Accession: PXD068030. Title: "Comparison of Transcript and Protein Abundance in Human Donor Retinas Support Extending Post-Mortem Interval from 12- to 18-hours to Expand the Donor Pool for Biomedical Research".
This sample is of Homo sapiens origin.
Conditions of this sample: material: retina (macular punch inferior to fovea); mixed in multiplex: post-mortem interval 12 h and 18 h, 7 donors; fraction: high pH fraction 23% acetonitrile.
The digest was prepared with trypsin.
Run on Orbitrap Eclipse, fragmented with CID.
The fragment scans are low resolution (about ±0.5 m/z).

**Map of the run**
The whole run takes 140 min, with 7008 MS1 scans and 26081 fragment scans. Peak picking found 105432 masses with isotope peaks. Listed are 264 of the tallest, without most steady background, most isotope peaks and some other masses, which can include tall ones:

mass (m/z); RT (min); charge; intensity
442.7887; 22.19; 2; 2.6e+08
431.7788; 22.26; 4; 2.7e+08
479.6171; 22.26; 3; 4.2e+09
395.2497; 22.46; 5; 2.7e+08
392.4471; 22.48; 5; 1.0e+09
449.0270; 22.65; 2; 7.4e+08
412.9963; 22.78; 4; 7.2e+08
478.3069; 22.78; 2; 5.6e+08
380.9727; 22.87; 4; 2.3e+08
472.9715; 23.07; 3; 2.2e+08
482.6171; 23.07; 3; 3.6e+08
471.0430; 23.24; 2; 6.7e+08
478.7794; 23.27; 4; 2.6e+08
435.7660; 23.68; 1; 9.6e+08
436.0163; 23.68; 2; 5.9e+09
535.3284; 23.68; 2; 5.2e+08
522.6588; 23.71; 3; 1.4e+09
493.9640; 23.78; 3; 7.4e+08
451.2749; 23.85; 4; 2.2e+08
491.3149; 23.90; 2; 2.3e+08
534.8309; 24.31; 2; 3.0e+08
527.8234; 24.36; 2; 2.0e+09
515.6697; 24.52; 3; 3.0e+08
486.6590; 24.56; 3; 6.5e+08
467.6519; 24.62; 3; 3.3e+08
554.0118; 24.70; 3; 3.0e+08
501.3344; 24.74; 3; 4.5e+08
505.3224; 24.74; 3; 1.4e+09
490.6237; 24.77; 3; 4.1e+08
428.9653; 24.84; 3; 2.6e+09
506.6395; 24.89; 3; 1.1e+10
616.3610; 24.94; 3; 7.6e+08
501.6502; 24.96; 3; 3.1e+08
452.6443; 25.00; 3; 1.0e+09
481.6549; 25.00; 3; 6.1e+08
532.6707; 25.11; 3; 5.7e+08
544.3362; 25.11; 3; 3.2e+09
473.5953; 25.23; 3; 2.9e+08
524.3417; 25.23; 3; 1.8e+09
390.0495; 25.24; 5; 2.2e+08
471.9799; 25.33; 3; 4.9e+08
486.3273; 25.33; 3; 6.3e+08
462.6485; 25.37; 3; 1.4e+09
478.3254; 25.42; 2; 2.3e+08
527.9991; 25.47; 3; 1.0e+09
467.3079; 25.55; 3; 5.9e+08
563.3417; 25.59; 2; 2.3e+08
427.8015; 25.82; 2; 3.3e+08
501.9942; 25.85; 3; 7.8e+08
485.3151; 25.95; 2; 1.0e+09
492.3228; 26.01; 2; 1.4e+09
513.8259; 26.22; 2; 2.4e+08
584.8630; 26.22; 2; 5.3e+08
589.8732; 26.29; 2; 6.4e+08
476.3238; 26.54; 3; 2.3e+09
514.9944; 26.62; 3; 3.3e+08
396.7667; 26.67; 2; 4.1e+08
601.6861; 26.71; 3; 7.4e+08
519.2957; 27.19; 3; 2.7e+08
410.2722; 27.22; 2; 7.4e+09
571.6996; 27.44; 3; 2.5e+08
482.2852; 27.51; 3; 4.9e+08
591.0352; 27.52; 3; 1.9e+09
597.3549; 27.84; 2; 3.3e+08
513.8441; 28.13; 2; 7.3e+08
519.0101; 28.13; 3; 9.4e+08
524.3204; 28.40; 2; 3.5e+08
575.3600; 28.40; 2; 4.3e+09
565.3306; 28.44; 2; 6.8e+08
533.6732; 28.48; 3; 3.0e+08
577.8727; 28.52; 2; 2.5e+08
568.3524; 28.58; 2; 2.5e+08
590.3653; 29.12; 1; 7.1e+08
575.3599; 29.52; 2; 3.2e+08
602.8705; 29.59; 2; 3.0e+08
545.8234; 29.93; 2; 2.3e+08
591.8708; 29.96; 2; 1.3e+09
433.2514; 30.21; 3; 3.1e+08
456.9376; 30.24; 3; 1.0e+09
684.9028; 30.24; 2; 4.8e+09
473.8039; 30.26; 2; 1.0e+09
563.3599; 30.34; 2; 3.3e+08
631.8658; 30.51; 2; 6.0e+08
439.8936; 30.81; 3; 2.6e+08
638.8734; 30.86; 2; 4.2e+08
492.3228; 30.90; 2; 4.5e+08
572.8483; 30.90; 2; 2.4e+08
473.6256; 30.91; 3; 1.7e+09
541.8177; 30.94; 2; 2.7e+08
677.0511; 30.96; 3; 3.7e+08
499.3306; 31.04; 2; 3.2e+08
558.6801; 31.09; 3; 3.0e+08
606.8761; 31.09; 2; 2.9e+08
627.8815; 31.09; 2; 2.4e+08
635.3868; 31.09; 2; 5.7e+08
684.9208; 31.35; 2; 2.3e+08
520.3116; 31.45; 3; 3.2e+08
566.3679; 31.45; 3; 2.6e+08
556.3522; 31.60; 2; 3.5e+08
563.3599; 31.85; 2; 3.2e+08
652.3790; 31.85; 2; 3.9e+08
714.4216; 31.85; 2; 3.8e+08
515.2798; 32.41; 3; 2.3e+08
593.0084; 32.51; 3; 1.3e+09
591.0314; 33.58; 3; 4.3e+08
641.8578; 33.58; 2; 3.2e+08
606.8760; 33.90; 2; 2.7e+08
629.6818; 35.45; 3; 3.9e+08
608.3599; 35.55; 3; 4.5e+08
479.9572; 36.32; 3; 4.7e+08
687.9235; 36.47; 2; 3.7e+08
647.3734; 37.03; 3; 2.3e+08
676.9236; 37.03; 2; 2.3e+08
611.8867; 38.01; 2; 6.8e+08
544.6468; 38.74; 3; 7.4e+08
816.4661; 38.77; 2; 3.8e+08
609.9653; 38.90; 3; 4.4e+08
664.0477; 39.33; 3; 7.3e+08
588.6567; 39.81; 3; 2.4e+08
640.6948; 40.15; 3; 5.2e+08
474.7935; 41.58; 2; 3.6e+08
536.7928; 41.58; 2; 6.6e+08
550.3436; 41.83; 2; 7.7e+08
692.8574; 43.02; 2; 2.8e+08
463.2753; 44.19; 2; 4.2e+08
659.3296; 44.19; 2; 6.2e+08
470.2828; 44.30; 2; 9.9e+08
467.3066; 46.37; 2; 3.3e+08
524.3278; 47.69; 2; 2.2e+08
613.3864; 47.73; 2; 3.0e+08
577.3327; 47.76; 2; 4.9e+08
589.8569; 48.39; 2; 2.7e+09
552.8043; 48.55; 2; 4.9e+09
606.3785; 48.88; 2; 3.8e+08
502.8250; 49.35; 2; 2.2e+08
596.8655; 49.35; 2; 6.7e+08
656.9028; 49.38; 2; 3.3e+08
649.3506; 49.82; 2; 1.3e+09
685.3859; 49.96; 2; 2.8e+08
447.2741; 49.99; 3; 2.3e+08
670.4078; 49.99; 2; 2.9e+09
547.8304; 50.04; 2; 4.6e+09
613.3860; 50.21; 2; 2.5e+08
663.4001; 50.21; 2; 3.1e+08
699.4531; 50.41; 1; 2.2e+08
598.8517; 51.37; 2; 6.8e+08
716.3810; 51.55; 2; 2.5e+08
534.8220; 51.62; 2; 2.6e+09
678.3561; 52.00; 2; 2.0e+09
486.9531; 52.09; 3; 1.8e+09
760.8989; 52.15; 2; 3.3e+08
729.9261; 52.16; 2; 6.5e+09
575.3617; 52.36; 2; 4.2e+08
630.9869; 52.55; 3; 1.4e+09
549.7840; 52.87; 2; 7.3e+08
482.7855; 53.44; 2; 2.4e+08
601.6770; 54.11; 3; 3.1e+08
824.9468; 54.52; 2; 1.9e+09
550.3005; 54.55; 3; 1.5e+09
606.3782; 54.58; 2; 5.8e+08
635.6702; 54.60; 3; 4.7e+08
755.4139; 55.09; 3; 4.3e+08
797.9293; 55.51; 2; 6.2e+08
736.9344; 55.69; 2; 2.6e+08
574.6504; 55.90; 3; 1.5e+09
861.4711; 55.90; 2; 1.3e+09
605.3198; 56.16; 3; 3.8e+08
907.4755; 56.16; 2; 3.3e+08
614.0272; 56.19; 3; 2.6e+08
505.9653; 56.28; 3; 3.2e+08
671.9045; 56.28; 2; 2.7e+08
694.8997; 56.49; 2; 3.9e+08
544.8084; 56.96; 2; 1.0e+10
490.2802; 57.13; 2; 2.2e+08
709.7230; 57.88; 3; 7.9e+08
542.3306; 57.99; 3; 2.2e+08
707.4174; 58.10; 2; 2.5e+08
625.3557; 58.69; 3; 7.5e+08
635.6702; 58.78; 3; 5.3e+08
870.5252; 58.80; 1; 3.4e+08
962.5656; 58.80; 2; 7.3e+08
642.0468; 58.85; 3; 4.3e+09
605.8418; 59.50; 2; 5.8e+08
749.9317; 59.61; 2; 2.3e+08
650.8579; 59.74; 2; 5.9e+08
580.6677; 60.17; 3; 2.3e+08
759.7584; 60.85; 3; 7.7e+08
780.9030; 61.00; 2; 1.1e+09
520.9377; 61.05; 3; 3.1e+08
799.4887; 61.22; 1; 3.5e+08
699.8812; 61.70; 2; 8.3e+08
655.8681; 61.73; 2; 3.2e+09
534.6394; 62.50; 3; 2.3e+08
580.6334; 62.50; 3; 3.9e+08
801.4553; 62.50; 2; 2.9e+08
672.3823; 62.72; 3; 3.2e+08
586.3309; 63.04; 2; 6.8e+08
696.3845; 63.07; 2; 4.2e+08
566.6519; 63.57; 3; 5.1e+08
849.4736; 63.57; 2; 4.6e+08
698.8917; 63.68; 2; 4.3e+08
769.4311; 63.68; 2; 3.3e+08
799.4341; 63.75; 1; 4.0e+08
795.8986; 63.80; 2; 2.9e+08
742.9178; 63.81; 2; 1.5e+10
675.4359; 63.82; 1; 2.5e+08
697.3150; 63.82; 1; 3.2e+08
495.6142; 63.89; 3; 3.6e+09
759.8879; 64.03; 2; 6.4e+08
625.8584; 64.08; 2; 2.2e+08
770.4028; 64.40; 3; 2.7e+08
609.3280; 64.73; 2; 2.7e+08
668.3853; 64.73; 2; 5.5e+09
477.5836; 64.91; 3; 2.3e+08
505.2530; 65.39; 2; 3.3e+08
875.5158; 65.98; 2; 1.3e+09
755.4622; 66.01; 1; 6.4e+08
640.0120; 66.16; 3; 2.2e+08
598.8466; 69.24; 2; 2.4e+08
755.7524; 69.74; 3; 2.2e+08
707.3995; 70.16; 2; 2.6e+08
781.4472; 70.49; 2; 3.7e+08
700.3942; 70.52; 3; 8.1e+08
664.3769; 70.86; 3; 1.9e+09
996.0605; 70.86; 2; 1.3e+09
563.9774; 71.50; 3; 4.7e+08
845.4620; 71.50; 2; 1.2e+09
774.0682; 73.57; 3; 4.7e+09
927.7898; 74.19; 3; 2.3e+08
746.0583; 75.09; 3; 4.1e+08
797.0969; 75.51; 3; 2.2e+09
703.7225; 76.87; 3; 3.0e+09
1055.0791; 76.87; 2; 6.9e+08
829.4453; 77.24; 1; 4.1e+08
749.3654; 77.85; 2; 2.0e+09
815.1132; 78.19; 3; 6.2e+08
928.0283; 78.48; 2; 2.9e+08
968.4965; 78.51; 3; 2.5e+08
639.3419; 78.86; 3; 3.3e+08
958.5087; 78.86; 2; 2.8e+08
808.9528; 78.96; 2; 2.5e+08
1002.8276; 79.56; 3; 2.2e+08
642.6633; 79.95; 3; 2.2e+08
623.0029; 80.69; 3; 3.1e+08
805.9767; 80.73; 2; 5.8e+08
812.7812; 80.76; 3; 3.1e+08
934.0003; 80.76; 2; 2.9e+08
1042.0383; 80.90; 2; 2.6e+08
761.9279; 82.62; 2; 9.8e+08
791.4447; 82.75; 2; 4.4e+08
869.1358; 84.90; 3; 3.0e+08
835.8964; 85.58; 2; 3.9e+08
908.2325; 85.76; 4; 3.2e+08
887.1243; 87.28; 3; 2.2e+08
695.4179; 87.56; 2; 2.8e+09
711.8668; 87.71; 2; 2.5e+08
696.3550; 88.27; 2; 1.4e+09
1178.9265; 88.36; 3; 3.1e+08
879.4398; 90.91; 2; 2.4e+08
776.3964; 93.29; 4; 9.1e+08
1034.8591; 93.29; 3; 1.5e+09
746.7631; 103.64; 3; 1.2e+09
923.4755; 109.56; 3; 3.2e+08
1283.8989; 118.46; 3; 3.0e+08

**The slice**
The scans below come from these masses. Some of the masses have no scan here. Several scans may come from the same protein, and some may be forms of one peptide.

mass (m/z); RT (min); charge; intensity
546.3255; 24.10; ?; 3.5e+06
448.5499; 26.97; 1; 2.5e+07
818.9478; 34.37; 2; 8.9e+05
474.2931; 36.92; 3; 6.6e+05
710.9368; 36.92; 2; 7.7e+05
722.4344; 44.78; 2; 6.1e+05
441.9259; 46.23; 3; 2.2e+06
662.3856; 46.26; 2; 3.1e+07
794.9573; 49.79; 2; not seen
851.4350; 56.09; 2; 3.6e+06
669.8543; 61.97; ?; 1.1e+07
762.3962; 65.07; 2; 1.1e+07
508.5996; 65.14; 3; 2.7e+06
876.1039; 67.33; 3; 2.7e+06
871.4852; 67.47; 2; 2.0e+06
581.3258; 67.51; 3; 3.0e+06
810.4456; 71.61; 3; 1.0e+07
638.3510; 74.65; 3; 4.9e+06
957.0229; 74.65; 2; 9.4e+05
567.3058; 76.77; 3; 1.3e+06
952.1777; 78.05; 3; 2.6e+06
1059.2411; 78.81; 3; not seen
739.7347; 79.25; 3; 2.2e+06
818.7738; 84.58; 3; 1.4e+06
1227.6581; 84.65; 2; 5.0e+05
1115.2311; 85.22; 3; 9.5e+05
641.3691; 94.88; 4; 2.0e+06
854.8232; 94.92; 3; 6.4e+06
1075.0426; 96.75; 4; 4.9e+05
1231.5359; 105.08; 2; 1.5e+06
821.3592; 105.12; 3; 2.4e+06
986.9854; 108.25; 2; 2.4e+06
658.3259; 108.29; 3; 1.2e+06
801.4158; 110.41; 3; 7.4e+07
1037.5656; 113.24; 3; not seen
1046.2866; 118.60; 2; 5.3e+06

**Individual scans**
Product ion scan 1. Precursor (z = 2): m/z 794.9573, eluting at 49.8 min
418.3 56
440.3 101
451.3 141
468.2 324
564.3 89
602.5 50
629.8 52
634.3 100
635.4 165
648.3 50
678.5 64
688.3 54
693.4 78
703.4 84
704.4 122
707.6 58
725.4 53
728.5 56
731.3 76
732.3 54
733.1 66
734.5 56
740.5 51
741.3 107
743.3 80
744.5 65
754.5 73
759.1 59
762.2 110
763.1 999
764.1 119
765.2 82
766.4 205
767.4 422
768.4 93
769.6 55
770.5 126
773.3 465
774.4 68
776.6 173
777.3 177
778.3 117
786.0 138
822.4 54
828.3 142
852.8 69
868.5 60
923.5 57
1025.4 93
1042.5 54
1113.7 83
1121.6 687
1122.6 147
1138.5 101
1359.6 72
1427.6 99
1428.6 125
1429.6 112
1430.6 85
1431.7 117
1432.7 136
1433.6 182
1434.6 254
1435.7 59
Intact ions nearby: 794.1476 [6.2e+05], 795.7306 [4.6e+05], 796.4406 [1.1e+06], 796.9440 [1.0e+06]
Interpreted peaks:
- 451.3: y1
- 564.3: y2
- 693.4: y3
- 822.4: y4
- 923.5: y5
- 1121.6: y7
- 468.2: b1
- 767.4: b4
- 1025.4: b6
- 1138.5: b7
- 648.3: b3-H2O
- 440.3: a1
- 868.5: a5
- 786.0: parent-H2O^2
- 768.4: b4 isotope
- 1122.6: y7 isotope
Peptide: (tmtpro)-YPTTEELK(tmtpro) (prob. 0.99)

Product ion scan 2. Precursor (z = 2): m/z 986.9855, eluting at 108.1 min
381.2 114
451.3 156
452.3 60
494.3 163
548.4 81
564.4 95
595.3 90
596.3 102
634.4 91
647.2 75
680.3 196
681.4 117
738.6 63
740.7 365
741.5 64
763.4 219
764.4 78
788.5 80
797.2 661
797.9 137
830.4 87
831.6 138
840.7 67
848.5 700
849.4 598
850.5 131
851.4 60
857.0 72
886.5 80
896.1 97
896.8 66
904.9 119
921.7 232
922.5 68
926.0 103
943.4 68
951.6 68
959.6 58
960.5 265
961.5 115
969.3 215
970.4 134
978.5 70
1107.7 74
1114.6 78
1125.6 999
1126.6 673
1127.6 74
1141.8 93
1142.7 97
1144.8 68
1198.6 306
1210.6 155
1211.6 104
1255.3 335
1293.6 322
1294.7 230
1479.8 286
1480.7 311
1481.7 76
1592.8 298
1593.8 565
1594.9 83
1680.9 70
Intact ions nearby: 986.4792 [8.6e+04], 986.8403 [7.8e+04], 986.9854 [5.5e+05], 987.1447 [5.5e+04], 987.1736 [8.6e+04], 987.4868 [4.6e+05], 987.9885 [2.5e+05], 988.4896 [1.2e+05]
Interpreted peaks:
- 381.2: y3
- 494.3: y4
- 680.3: y5
- 848.5: y7
- 1210.6: y10
- 634.4: b3
- 763.4: b4
- 850.5: b5
- 1125.6: b7
- 1293.6: b9
- 1479.8: b10
- 1592.8: b11
- 830.4: y7-H2O
- 960.5: b6-H2O
- 764.4: b4 isotope
- 851.4: b5 isotope
- 1126.6: b7 isotope
- 1211.6: y10 isotope
- 1294.7: b9 isotope
- 1480.7: b10 isotope
Peptide: (tmtpro)-DDVESQFPAWISQF (prob. 0.99)

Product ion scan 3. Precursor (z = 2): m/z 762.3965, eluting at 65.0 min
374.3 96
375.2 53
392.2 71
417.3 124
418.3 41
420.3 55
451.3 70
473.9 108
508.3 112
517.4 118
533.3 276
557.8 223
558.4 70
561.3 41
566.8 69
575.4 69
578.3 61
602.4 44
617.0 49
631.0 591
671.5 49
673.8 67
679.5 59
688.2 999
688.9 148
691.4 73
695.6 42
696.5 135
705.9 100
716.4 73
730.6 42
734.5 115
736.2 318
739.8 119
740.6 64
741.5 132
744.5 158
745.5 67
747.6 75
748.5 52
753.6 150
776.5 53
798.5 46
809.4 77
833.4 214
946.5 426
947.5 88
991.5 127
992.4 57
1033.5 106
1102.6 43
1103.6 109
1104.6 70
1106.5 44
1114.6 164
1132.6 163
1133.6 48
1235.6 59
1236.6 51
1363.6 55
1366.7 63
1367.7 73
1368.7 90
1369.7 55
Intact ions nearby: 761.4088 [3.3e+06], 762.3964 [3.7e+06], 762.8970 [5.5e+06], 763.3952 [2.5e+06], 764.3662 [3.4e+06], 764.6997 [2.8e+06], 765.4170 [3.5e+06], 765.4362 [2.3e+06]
Interpreted peaks:
- 392.2: y3
- 578.3: y5
- 691.4: y6
- 991.5: y8
- 1106.5: y9
- 418.3: b1
- 533.3: b2
- 696.5: b3
- 833.4: b4
- 946.5: b5
- 473.9: b5^2
- 1033.5: b6
- 517.4: b6^2
- 1132.6: b7
- 631.0: b8^2
- 688.2: b9^2
- 561.3: y5-NH3
- 1114.6: b7-H2O
- 753.6: parent-H2O^2
- 947.5: b5 isotope
- 992.4: y8 isotope
- 1133.6: b7 isotope
Peptide: (tmtpro)-LDYHISVQNM (prob. 0.99)

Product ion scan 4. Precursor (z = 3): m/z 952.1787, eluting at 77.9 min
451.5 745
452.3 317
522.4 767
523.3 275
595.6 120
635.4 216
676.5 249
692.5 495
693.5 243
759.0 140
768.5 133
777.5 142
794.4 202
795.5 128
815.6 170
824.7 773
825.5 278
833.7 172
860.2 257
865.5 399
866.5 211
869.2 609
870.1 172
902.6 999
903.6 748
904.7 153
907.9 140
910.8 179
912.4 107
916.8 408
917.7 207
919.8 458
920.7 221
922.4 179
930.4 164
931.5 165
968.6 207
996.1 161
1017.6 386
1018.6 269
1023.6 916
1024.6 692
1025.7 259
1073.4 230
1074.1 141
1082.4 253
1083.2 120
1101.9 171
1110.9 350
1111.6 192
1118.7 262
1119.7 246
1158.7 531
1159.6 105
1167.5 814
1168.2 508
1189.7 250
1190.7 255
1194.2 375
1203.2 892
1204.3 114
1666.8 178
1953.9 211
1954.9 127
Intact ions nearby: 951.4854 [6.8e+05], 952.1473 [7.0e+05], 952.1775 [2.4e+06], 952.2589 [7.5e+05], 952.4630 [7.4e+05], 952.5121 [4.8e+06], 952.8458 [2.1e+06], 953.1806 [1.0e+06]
Interpreted peaks:
- 451.5: y1
- 522.4: y2
- 635.4: y3
- 692.5: y4
- 902.6: y6
- 1017.6: y7
- 1118.7: y8
- 1189.7: y9
- 595.6: y9^2
- 824.7: y13^2
- 916.8: y15^2
- 794.4: b5
- 865.5: b6
- 922.4: b7
- 1023.6: b8
- 833.7: b14^2
- 869.2: b15^2
- 919.8: b16^2
- 1082.4: b19^2
- 1110.9: b20^2
- 1167.5: b21^2
- 815.6: y13-H2O^2
- 523.3: y2 isotope
- 693.5: y4 isotope
- 795.5: b5 isotope
- 866.5: b6 isotope
- 1018.6: y7 isotope
- 1024.6: b8 isotope
Peptide: (tmtpro)-DSSSLAGTPSDETLATDPLGLAK(tmtpro) (prob. 0.99)

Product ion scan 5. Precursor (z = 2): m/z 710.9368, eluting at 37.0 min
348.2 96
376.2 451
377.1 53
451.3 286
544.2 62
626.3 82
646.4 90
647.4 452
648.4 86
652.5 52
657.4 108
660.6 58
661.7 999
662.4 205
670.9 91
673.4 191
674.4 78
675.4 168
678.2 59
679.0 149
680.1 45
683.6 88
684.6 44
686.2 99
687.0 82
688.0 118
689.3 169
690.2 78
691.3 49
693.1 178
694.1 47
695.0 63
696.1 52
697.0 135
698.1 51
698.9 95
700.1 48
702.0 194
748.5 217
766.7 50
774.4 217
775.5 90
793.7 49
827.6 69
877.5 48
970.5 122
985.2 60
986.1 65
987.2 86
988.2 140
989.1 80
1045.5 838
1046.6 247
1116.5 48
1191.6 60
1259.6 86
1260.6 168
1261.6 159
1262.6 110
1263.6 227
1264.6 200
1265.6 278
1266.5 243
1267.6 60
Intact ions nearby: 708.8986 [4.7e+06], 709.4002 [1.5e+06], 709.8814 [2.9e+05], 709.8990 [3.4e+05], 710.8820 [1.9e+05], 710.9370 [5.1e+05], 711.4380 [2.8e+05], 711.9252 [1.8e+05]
Interpreted peaks:
- 451.3: y1
- 647.4: y3
- 748.5: y4
- 877.5: y5
- 1045.5: y7
- 376.2: b1
- 544.2: b3
- 673.4: b4
- 774.4: b5
- 970.5: b7
- 348.2: a1
- 702.0: parent-H2O^2
- 377.1: b1 isotope
- 648.4: y3 isotope
- 674.4: b4 isotope
- 775.5: b5 isotope
- 1046.6: y7 isotope
Peptide: (tmtpro)-APAETPVK(tmtpro) (prob. 0.95)

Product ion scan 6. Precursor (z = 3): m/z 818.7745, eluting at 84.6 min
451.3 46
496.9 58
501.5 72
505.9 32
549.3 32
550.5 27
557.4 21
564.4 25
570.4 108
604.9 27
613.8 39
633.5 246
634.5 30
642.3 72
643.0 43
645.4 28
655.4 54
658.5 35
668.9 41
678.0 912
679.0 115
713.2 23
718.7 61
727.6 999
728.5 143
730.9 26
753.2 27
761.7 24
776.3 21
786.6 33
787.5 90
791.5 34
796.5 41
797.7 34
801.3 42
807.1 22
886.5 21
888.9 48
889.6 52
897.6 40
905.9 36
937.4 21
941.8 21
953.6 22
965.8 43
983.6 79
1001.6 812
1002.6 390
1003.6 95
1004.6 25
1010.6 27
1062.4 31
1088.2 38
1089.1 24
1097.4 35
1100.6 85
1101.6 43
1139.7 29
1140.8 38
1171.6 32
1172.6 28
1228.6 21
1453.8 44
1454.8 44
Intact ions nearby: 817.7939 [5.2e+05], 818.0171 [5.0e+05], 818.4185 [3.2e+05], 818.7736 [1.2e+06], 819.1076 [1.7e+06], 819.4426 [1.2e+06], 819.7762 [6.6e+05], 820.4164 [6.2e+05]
Interpreted peaks:
- 549.3: y5
- 791.5: y7
- 1001.6: y9
- 1100.6: y10
- 1171.6: y11
- 1228.6: y12
- 658.5: y13^2
- 796.5: b4
- 897.6: b5
- 1010.6: b6
- 1139.7: b7
- 570.4: b7^2
- 678.0: b10^2
- 1453.8: b11
- 727.6: b11^2
- 953.6: b15^2
- 1140.8: b19^2
- 983.6: y9-H2O
- 633.5: b9-H2O^2
- 655.4: a3
- 1002.6: y9 isotope
- 1101.6: y10 isotope
- 1172.6: y11 isotope
- 1454.8: b11 isotope
Peptide: (tmtpro)-QSYLTLESGAVPLLEDTASR (prob. 0.99)

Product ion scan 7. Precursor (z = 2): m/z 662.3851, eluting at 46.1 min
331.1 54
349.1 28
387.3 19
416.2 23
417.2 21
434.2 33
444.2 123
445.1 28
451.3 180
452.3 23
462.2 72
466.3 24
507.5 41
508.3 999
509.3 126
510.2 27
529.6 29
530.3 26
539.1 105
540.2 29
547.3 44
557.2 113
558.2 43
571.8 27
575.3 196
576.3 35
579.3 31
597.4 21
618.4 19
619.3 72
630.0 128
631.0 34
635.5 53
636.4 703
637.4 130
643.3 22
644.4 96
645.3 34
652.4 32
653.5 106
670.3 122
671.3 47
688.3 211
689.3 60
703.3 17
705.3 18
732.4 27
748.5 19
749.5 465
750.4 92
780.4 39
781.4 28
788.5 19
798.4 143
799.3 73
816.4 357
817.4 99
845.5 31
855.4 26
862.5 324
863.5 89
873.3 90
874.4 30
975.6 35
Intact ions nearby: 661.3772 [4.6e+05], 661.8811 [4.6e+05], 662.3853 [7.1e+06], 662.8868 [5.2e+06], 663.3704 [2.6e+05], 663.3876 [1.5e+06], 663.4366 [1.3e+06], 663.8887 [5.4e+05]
Interpreted peaks:
- 451.3: y1
- 508.3: y2
- 636.4: y3
- 749.5: y4
- 862.5: y5
- 975.6: y6
- 539.1: y7^2
- 349.1: b3
- 462.2: b4
- 575.3: b5
- 688.3: b6
- 816.4: b7
- 873.3: b8
- 618.4: y3-H2O
- 619.3: y3-NH3
- 732.4: y4-NH3
- 331.1: b3-H2O
- 444.2: b4-H2O
- 557.2: b5-H2O
- 670.3: b6-H2O
- 798.4: b7-H2O
- 855.4: b8-H2O
- 547.3: a5
- 653.5: parent-H2O^2
- 445.1: b4-H2O isotope
- 452.3: y1 isotope
- 509.3: y2 isotope
- 558.2: b5-H2O isotope
- 576.3: b5 isotope
- 637.4: y3 isotope
- 671.3: b6-H2O isotope
- 689.3: b6 isotope
- 750.4: y4 isotope
- 817.4: b7 isotope
- 863.5: y5 isotope
- 874.4: b8 isotope
Peptide: C(cam)STILLQGK(tmtpro) (prob. 0.99)

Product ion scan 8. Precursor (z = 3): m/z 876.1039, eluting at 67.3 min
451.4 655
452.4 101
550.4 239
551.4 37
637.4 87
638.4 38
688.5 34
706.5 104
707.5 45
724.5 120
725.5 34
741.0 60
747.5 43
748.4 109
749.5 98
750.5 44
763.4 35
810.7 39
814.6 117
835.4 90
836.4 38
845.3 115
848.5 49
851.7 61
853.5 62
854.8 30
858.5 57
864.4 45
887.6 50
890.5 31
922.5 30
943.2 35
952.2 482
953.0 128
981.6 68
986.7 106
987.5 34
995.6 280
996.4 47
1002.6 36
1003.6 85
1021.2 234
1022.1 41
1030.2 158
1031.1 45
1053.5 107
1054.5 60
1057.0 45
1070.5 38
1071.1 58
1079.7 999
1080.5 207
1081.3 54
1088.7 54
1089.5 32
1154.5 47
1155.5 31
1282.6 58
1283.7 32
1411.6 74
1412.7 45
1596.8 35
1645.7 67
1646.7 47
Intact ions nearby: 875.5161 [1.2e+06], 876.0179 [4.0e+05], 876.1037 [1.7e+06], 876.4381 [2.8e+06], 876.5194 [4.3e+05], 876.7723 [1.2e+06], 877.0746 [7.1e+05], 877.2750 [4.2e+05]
Interpreted peaks:
- 451.4: y1
- 550.4: y2
- 637.4: y3
- 724.5: y4
- 853.5: y5
- 981.6: y6
- 835.4: b4
- 922.5: b5
- 1053.5: b6
- 1154.5: b7
- 1282.6: b8
- 1411.6: b9
- 706.5: b9^2
- 1645.7: b11
- 952.2: b13^2
- 995.6: b14^2
- 1088.7: b16^2
- 741.0: b10-H2O^2
- 814.6: b11-H2O^2
- 986.7: b14-H2O^2
- 1030.2: b15-H2O^2
- 1079.7: b16-H2O^2
- 452.4: y1 isotope
- 551.4: y2 isotope
- 638.4: y3 isotope
- 725.5: y4 isotope
- 836.4: b4 isotope
- 1054.5: b6 isotope
- 1155.5: b7 isotope
- 1283.7: b8 isotope
- 1412.7: b9 isotope
- 1646.7: b11 isotope
Peptide: (tmtpro)-SEWQSMTQESFQESSVK(tmtpro) (prob. 0.99)

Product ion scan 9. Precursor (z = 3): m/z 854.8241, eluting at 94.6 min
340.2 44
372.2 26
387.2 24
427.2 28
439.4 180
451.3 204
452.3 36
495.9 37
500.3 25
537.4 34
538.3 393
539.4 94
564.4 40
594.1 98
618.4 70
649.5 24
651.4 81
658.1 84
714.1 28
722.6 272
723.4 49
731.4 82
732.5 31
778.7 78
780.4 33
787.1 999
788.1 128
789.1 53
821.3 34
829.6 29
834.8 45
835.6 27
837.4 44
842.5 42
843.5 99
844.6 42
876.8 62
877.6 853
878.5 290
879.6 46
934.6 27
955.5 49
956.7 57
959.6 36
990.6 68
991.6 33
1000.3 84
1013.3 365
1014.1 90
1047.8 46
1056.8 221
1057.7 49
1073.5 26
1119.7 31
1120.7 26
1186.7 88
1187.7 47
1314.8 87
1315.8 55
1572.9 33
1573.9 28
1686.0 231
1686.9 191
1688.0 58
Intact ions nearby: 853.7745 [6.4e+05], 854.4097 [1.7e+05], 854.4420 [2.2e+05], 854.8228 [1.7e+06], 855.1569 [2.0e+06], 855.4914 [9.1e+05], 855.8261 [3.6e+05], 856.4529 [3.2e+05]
Interpreted peaks:
- 451.3: y1
- 538.3: y2
- 651.4: y3
- 780.4: y4
- 877.6: y5
- 439.4: y5^2
- 990.6: y6
- 495.9: y6^2
- 1119.7: y7
- 618.4: b3
- 731.4: b4
- 959.6: b6
- 1073.5: b7
- 1186.7: b8
- 594.1: b8^2
- 1314.8: b9
- 658.1: b9^2
- 722.6: b10^2
- 1572.9: b11
- 787.1: b11^2
- 1686.0: b12
- 843.5: b12^2
- 956.7: b14^2
- 1013.3: b15^2
- 1056.8: b16^2
- 452.3: y1 isotope
- 539.4: y2 isotope
- 732.5: b4 isotope
- 878.5: y5 isotope
- 991.6: y6 isotope
- 1120.7: y7 isotope
- 1187.7: b8 isotope
- 1315.8: b9 isotope
- 1573.9: b11 isotope
- 1686.9: b12 isotope
Peptide: (tmtpro)-EAIILDNLQEELPEISK(tmtpro) (prob. 0.99)

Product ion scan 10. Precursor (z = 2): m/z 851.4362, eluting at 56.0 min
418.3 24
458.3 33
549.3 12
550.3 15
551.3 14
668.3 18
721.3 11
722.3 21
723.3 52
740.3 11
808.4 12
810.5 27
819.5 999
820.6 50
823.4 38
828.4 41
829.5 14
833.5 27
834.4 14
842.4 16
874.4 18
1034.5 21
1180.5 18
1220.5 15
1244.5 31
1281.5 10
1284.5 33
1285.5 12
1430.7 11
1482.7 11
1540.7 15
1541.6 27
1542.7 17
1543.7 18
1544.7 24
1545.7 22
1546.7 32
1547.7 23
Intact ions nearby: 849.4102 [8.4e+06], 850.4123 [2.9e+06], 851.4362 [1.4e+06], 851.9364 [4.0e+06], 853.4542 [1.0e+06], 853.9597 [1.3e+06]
Interpreted peaks:
- 458.3: y4
- 1034.5: y9
- 1284.5: y11
- 418.3: b1
- 668.3: b3
- 828.4: b4
- 1244.5: b8
- 810.5: b4-H2O
- 829.5: b4 isotope
- 1285.5: y11 isotope
Peptide: (tmtpro)-LSYC(cam)PGM(ox)DVALR (prob. 0.35); or (tmtpro)-LSYC(cam)P(ox)GMDVALR (prob. 0.35)

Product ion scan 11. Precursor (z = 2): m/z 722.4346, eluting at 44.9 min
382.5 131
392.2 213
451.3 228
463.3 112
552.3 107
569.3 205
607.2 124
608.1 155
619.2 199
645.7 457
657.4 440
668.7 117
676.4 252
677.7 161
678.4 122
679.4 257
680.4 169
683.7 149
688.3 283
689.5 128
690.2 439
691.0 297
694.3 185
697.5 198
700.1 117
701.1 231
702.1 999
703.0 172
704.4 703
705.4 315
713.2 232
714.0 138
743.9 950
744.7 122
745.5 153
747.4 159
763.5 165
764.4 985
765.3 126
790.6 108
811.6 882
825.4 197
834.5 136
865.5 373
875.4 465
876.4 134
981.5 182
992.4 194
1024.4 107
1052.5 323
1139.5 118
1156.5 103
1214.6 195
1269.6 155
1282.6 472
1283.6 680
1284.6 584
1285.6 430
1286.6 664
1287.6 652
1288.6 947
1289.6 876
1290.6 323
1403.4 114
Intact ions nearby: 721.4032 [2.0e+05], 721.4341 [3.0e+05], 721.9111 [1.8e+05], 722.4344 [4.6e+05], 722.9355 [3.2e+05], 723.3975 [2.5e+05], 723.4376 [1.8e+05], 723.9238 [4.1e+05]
Interpreted peaks:
- 569.3: y5
- 697.5: y6
- 825.4: y7
- 981.5: y9
- 1052.5: y10
- 392.2: b1
- 463.3: b2
- 619.2: b4
- 747.4: b5
- 875.4: b6
- 1156.5: b9
- 1269.6: b10
- 552.3: y5-NH3
- 713.2: parent-H2O^2
- 876.4: b6 isotope
Peptide: (tmtpro)-SAGVQQPALLR (prob. 0.90)

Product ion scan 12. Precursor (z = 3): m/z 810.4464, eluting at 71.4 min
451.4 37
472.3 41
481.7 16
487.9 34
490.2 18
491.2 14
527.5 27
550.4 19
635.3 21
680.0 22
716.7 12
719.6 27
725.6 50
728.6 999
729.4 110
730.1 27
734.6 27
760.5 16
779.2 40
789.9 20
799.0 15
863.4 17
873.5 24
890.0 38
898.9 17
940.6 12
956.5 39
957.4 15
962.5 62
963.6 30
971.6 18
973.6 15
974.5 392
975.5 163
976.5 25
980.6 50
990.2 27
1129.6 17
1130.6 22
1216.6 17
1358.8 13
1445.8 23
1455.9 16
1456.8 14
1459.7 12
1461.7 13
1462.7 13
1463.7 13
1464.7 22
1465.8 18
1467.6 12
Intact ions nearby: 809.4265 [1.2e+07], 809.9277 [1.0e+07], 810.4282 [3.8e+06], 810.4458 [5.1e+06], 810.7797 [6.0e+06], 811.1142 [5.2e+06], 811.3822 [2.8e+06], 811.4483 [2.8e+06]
Interpreted peaks:
- 451.4: y1
- 962.5: y5
- 1358.8: y9
- 680.0: y9^2
- 1455.9: y10
- 728.6: y10^2
- 779.2: y11^2
- 873.5: b6
- 974.5: b7
- 734.6: b12^2
- 990.2: b16^2
- 956.5: b7-H2O
- 527.5: b8-H2O^2
- 725.6: b12-H2O^2
- 957.4: b7-H2O isotope
- 963.6: y5 isotope
- 975.5: b7 isotope
- 1456.8: y10 isotope
Peptide: (tmtpro)-DGPN(deam)ALTPPPTTPEWVK(tmtpro) (prob. 0.80)

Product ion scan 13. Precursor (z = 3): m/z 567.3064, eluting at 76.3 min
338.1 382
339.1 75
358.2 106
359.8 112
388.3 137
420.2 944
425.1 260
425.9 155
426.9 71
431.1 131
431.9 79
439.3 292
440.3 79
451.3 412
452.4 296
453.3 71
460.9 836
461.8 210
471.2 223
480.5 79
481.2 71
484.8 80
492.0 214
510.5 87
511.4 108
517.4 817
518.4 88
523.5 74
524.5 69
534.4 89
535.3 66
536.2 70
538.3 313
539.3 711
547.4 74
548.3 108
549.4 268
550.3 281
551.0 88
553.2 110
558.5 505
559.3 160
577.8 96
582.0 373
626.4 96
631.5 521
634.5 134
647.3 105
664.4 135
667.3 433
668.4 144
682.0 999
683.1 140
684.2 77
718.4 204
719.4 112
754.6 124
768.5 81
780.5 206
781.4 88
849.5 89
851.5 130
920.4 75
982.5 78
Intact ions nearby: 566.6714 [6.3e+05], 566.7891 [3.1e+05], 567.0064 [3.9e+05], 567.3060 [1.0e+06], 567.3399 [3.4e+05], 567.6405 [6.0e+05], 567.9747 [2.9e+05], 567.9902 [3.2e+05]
Interpreted peaks:
- 338.1: y2
- 439.3: y3
- 538.3: y4
- 667.3: y5
- 780.5: y6
- 851.5: y7
- 982.5: y8
- 492.0: y8^2
- 420.2: b1
- 534.4: b2
- 647.3: b3
- 718.4: b4
- 849.5: b5
- 920.4: b6
- 460.9: b6^2
- 517.4: b7^2
- 582.0: b8^2
- 631.5: b9^2
- 682.0: b10^2
- 754.6: b11-H2O^2
- 440.3: y3 isotope
- 668.4: y5 isotope
- 719.4: b4 isotope
- 781.4: y6 isotope
Peptide: (tmtpro)-N(deam)NIAMALEVTYR (prob. 0.80); or (tmtpro)-NN(deam)IAMALEVTYR (prob. 0.15)

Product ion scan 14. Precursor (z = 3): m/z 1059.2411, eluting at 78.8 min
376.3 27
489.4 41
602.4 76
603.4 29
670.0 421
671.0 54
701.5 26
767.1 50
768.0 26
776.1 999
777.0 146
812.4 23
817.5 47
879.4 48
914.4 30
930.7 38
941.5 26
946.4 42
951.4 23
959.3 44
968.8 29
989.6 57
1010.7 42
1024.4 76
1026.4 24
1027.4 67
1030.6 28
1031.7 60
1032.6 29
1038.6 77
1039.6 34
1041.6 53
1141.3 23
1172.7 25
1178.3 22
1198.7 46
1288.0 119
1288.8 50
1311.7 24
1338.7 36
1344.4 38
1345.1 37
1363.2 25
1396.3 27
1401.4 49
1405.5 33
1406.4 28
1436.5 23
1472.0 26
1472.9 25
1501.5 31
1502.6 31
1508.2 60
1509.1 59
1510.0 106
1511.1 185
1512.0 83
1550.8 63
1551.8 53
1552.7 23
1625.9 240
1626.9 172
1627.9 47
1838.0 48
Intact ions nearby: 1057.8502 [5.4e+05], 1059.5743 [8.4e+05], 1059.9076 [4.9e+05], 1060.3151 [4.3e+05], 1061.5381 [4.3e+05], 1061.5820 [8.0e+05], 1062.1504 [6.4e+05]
Interpreted peaks:
- 1038.6: y11
- 1338.7: y14
- 670.0: y14^2
- 1550.8: y16
- 776.1: y16^2
- 989.6: y20^2
- 1288.0: y25^2
- 1344.4: y26^2
- 376.3: b1
- 489.4: b2
- 602.4: b3
- 812.4: b5
- 1198.7: b8
- 1311.7: b9
- 1511.1: b11
- 1625.9: b12
- 1838.0: b14
- 1501.5: b27^2
- 1041.6: a7
- 603.4: b3 isotope
- 1039.6: y11 isotope
- 1512.0: b11 isotope
- 1551.8: y16 isotope
- 1626.9: b12 isotope
Peptide: (tmtpro)-ALLPLEQELQADPDSGRPLQGSLGPGGR (prob. 0.90)

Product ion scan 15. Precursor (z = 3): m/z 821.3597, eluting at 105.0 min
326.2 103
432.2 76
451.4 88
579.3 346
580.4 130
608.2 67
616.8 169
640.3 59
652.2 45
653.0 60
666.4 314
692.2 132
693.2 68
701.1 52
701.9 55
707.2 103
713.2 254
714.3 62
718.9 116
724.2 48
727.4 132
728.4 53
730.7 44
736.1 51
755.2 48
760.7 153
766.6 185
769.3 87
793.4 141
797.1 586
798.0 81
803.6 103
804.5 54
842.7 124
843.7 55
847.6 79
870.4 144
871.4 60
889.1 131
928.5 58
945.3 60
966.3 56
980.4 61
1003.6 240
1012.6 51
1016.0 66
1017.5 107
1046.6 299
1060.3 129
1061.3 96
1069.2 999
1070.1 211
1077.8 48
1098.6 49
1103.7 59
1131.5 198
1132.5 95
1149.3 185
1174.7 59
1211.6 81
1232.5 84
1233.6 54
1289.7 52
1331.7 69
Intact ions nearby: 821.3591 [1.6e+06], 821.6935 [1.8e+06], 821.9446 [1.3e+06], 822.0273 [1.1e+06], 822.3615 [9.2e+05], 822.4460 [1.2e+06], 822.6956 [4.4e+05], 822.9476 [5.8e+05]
Interpreted peaks:
- 326.2: y2
- 769.3: y6
- 870.4: y7
- 1017.5: y8
- 1131.5: y9
- 727.4: b4
- 1232.5: b8
- 616.8: b8^2
- 1331.7: b9
- 666.4: b9^2
- 797.1: b11^2
- 847.6: b12^2
- 1012.6: b15^2
- 1069.2: b16^2
- 1149.3: b17^2
- 889.1: b13-H2O^2
- 1003.6: b15-H2O^2
- 1060.3: b16-H2O^2
- 728.4: b4 isotope
- 871.4: y7 isotope
- 1132.5: y9 isotope
- 1233.6: b8 isotope
Peptide: (tmtpro)-GFAFDC(cam)DDVNFTTDNLC(cam)F (prob. 0.90)

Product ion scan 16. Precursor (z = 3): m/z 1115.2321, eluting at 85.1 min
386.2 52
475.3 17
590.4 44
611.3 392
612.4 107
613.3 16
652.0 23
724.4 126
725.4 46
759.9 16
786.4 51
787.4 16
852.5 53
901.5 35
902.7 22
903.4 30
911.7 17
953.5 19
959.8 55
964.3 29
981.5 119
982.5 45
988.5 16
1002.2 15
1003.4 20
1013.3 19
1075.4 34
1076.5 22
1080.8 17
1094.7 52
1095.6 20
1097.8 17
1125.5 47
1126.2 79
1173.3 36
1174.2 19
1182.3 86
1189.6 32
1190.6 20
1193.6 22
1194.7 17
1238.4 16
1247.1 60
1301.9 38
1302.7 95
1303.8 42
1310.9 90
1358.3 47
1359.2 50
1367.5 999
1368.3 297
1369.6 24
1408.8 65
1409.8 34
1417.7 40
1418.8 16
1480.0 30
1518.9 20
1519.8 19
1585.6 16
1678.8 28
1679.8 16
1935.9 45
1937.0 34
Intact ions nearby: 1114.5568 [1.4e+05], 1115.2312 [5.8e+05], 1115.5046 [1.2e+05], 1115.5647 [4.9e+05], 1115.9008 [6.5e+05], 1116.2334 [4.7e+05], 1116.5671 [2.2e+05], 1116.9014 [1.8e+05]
Interpreted peaks:
- 386.2: y3
- 611.3: y5
- 724.4: y6
- 852.5: y7
- 981.5: y8
- 1094.7: y9
- 1193.6: y10
- 1408.8: y12
- 475.3: b2
- 590.4: b3
- 786.4: b5
- 901.5: b6
- 988.5: b7
- 1075.4: b8
- 1189.6: b9
- 1302.7: b10
- 1417.7: b11
- 1678.8: b13
- 1935.9: b16
- 1125.5: b19^2
- 1182.3: b20^2
- 1247.1: b21^2
- 1310.9: b22^2
- 1367.5: b23^2
- 1480.0: b25^2
- 1173.3: b20-H2O^2
- 1301.9: b22-H2O^2
- 1358.3: b23-H2O^2
- 612.4: y5 isotope
- 725.4: y6 isotope
- 787.4: b5 isotope
- 982.5: y8 isotope
- 1076.5: b8 isotope
- 1095.6: y9 isotope
- 1190.6: b9 isotope
- 1194.7: y10 isotope
- 1409.8: y12 isotope
- 1418.8: b11 isotope
- 1679.8: b13 isotope
- 1937.0: b16 isotope
Peptide: (tmtpro)-VADPVDSSNLDTC(cam)GSISQVIEQLPQPNR (prob. 0.99)

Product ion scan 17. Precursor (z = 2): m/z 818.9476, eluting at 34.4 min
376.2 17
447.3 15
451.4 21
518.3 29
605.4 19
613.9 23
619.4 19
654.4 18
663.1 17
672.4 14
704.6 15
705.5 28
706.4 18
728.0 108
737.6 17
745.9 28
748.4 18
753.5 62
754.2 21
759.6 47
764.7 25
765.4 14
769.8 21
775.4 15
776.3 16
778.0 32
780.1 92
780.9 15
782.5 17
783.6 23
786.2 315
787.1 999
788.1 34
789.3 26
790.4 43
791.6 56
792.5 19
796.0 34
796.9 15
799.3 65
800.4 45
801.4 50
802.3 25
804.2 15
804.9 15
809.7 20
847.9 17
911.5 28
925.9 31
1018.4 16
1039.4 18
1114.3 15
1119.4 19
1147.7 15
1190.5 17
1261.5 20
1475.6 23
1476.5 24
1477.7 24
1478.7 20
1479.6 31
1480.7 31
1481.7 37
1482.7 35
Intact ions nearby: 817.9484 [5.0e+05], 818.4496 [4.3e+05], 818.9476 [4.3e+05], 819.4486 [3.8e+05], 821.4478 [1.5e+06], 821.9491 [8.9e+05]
Interpreted peaks:
- 451.4: y1
- 1261.5: y8
- 518.3: b3
- 911.5: b6
Peptide: (tmtpro)-AAATYEQM(ox)K(tmtpro) (prob. 0.90)

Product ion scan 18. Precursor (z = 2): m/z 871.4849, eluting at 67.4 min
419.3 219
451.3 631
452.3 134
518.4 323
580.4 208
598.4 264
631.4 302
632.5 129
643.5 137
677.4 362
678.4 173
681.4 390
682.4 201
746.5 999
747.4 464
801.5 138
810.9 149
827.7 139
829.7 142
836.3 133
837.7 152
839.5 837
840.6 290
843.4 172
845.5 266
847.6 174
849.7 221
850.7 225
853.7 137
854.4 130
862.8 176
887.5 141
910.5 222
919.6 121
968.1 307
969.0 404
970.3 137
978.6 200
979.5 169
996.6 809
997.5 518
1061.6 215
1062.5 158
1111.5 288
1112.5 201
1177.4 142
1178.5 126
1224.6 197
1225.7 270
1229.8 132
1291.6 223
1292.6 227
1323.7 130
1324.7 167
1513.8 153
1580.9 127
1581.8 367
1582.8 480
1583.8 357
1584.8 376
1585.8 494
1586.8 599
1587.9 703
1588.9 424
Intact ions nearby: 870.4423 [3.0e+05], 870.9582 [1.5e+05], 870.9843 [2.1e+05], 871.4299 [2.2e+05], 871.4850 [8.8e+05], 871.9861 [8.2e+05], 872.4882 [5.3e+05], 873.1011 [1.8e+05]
Interpreted peaks:
- 451.3: y1
- 580.4: y2
- 681.4: y3
- 996.6: y5
- 1111.5: y6
- 1224.6: y7
- 1323.7: y8
- 419.3: b1
- 518.4: b2
- 631.4: b3
- 746.5: b4
- 1061.6: b6
- 1291.6: b8
- 978.6: y5-H2O
- 862.8: parent-H2O^2
- 452.3: y1 isotope
- 632.5: b3 isotope
- 682.4: y3 isotope
- 747.4: b4 isotope
- 997.5: y5 isotope
- 1062.5: b6 isotope
- 1112.5: y6 isotope
- 1292.6: b8 isotope
Peptide: (tmtpro)-NVIDEWTEK(tmtpro) (prob. 0.99)

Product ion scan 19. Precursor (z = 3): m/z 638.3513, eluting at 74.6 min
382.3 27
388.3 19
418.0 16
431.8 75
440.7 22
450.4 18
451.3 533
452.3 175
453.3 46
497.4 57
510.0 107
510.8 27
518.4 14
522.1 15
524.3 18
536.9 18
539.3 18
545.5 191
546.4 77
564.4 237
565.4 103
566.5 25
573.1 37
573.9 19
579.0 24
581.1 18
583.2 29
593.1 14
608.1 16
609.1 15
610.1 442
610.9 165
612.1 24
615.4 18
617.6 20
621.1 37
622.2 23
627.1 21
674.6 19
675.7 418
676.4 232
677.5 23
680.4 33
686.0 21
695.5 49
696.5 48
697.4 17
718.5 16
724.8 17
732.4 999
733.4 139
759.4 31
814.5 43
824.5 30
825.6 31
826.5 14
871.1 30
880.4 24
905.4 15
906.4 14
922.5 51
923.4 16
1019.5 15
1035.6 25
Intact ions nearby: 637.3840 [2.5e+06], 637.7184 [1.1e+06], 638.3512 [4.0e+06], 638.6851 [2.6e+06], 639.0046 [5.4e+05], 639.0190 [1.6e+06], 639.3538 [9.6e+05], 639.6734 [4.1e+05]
Interpreted peaks:
- 451.3: y1
- 564.4: y2
- 695.5: y3
- 824.5: y4
- 617.6: y8^2
- 680.4: b3
- 510.0: b6^2
- 545.5: b7^2
- 610.1: b8^2
- 675.7: b9^2
- 759.4: b4-H2O
- 452.3: y1 isotope
- 565.4: y2 isotope
Peptide: (tmtpro)-DMEPQLAEMIK(tmtpro) (prob. 0.90)

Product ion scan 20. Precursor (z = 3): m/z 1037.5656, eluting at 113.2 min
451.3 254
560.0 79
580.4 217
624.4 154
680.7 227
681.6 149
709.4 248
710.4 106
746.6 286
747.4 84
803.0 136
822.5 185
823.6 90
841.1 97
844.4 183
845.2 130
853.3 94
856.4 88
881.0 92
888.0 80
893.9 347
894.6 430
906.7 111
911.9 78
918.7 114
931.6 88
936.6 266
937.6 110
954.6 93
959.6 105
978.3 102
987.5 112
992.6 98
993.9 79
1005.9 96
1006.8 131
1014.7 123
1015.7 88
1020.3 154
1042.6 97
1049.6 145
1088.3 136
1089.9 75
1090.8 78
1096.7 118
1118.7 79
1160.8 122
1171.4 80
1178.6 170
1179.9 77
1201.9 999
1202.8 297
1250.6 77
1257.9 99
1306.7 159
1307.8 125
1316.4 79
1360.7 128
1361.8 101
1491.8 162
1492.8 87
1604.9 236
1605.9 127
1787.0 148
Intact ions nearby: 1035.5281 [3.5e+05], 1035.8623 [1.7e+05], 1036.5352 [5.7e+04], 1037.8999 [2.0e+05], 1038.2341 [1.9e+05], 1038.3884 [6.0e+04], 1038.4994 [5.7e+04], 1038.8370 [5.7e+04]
Interpreted peaks:
- 451.3: y1
- 580.4: y2
- 709.4: y3
- 822.5: y4
- 936.6: y5
- 1049.6: y6
- 1178.6: y7
- 1306.7: y8
- 1118.7: b8
- 560.0: b8^2
- 624.4: b9^2
- 1360.7: b10
- 1491.8: b11
- 746.6: b11^2
- 1604.9: b12
- 803.0: b12^2
- 853.3: b13^2
- 1201.9: b19^2
- 1787.0: b14-H2O
- 893.9: b14-H2O^2
- 1090.8: a8
- 1088.3: b17^2 or y16-H2O^2
- 710.4: y3 isotope
- 823.6: y4 isotope
- 937.6: y5 isotope
- 1307.8: y8 isotope
- 1361.8: b10 isotope
- 1492.8: b11 isotope
- 1605.9: b12 isotope
Peptide: (tmtpro)-NSLVAEEAELMITVQELNLEEK(tmtpro) (prob. 0.99)

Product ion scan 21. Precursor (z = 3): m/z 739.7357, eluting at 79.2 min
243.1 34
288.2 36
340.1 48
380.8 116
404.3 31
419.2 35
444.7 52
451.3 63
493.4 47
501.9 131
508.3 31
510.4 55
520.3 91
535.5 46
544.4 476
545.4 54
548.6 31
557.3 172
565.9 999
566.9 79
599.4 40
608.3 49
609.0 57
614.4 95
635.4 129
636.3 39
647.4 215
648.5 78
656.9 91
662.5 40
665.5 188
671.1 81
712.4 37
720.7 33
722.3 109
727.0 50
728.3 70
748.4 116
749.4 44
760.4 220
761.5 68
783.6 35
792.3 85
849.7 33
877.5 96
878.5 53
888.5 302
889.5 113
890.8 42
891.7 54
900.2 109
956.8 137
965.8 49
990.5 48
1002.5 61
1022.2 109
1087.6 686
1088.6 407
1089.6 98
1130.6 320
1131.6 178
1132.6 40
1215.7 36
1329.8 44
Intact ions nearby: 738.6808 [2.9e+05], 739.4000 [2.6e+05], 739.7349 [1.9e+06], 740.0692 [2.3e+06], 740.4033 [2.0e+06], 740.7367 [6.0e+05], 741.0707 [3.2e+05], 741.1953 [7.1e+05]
Interpreted peaks:
- 288.2: y2
- 419.2: y3
- 520.3: y4
- 635.4: y5
- 748.4: y6
- 877.5: y7
- 990.5: y8
- 1087.6: y9
- 544.4: y9^2
- 1215.7: y10
- 608.3: y10^2
- 1329.8: y11
- 665.5: y11^2
- 404.3: b1
- 647.4: b3
- 760.4: b4
- 380.8: b4^2
- 888.5: b5
- 1002.5: b6
- 501.9: b6^2
- 1130.6: b7
- 565.9: b7^2
- 614.4: b8^2
- 671.1: b9^2
- 792.3: b11^2
- 849.7: b12^2
- 900.2: b13^2
- 965.8: b14^2
- 1022.2: b15^2
- 599.4: y10-H2O^2
- 956.8: b14-H2O^2
- 636.3: y5 isotope
- 648.5: b3 isotope
- 749.4: y6 isotope
- 761.5: b4 isotope
- 878.5: y7 isotope
- 889.5: b5 isotope
- 1088.6: y9 isotope
- 1131.6: b7 isotope
Peptide: (tmtpro)-VNELQNQPLELDTMLR (prob. 0.99)

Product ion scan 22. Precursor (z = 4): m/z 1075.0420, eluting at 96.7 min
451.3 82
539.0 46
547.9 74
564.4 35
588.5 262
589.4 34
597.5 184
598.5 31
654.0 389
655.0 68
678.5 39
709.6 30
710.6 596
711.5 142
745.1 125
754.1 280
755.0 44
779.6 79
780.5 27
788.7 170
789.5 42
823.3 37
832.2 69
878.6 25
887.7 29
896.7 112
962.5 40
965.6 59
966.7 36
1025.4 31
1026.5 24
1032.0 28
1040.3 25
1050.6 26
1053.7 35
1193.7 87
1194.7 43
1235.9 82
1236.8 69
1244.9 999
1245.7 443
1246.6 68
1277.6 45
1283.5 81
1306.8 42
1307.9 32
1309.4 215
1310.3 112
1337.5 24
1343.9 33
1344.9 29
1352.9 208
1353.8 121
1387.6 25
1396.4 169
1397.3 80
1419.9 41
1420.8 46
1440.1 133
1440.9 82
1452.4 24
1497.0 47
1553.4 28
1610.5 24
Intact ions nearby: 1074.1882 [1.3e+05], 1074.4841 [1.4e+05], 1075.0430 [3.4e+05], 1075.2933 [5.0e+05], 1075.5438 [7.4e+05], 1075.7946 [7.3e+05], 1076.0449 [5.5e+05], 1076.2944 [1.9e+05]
Interpreted peaks:
- 451.3: y1
- 564.4: y2
- 678.5: y3
- 779.6: y4
- 965.6: y6
- 1244.9: y19^2
- 1309.4: y20^2
- 1352.9: y21^2
- 1396.4: y22^2
- 1440.1: y23^2
- 878.6: b5
- 1306.8: b9
- 654.0: b9^2
- 1419.9: b10
- 754.1: b11^2
- 1053.7: b17^2
- 1452.4: b23^2
- 1235.9: y19-H2O^2
- 710.6: b3 or b10^2
- 1193.7: y8 or b8
- 780.5: y4 isotope
- 966.7: y6 isotope
Peptide: (tmtpro)-EYIPADTVLLSSSEPQAMC(cam)YIETSNLDGETNLK(tmtpro) (prob. 0.98)

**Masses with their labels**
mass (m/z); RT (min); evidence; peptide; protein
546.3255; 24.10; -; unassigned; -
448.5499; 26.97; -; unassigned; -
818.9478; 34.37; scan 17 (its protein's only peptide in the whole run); (tmtpro)-AAATYEQM(ox)K(tmtpro); DHRS11 (rests on one peptide)
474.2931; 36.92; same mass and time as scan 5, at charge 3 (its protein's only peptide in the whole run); (tmtpro)-APAETPVK(tmtpro); RBM45 (rests on one peptide)
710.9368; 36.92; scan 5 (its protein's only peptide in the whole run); (tmtpro)-APAETPVK(tmtpro); RBM45 (rests on one peptide)
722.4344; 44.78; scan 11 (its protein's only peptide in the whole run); (tmtpro)-SAGVQQPALLR; ZNF536 (rests on one peptide)
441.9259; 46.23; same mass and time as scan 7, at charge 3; C(cam)STILLQGK(tmtpro); ATP1A3
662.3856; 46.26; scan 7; C(cam)STILLQGK(tmtpro); ATP1A3
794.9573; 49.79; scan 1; (tmtpro)-YPTTEELK(tmtpro); SYNE2
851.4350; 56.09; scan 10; (tmtpro)-LSYC(cam)PGM(ox)DVALR (only a guess); ATP1A3, if the peptide is right
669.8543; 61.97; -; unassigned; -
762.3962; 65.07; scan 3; (tmtpro)-LDYHISVQNM; ATP5PB
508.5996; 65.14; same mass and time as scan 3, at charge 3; (tmtpro)-LDYHISVQNM; ATP5PB
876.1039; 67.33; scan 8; (tmtpro)-SEWQSMTQESFQESSVK(tmtpro); SUN2
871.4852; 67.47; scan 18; (tmtpro)-NVIDEWTEK(tmtpro); SYNE2
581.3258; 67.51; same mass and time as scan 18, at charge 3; (tmtpro)-NVIDEWTEK(tmtpro); SYNE2
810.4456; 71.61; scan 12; (tmtpro)-DGPN(deam)ALTPPPTTPEWVK(tmtpro) (uncertain); ATP1A3 (or a close relative), if the peptide is right
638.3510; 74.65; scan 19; (tmtpro)-DMEPQLAEMIK(tmtpro); SYNE2
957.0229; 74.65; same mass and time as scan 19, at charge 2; (tmtpro)-DMEPQLAEMIK(tmtpro); SYNE2
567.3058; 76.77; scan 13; (tmtpro)-N(deam)NIAMALEVTYR (site uncertain); ATP5PB
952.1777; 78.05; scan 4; (tmtpro)-DSSSLAGTPSDETLATDPLGLAK(tmtpro); PPFIA3
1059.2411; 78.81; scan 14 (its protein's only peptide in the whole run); (tmtpro)-ALLPLEQELQADPDSGRPLQGSLGPGGR; PEX10 (rests on one peptide)
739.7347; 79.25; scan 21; (tmtpro)-VNELQNQPLELDTMLR; SYNE2
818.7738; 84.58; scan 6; (tmtpro)-QSYLTLESGAVPLLEDTASR; SYNE2
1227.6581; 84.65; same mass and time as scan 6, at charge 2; (tmtpro)-QSYLTLESGAVPLLEDTASR; SYNE2
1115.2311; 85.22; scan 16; (tmtpro)-VADPVDSSNLDTC(cam)GSISQVIEQLPQPNR; TP53BP1
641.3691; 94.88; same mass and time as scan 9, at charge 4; (tmtpro)-EAIILDNLQEELPEISK(tmtpro); SYNE2
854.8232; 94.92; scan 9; (tmtpro)-EAIILDNLQEELPEISK(tmtpro); SYNE2
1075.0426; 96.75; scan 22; (tmtpro)-EYIPADTVLLSSSEPQAMC(cam)YIETSNLDGETNLK(tmtpro); a variant or close relative of ATP8A1
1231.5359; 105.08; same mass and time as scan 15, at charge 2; (tmtpro)-GFAFDC(cam)DDVNFTTDNLC(cam)F; ATP1A3
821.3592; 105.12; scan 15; (tmtpro)-GFAFDC(cam)DDVNFTTDNLC(cam)F; ATP1A3
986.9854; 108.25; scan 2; (tmtpro)-DDVESQFPAWISQF; SUN2
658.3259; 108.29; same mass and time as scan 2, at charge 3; (tmtpro)-DDVESQFPAWISQF; SUN2
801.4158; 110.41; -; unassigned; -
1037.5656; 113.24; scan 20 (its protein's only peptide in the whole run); (tmtpro)-NSLVAEEAELMITVQELNLEEK(tmtpro); MICAL1 (rests on one peptide)
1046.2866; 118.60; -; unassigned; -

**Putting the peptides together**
- Scans 1, 6, 9, 18, 19 and 21: 6 peptides of Nesprin-2 (SYNE2, Q8WXH0). These scans cover residues 1656-1664, 2436-2451, 3481-3497, 4492-4499, 5231-5250 and 5793-5803 of its 6885 residues.
- Scans 2 and 8: 2 peptides of SUN domain-containing protein 2 (SUN2, Q9UH99). These scans cover residues 393-409 and 451-464 of its 717 residues.
- Scans 3 and 13: 2 peptides of ATP synthase peripheral stalk subunit b, mitochondrial (ATP5PB, P24539). These scans cover residues 172-183 and 197-206 of its 256 residues.
- Scans 7 and 15: 2 peptides of Sodium/potassium-transporting ATPase subunit alpha-3 (ATP1A3, P13637). These scans cover residues 508-516 and 558-575 of its 1013 residues. Scans 10 and 12 may belong here too.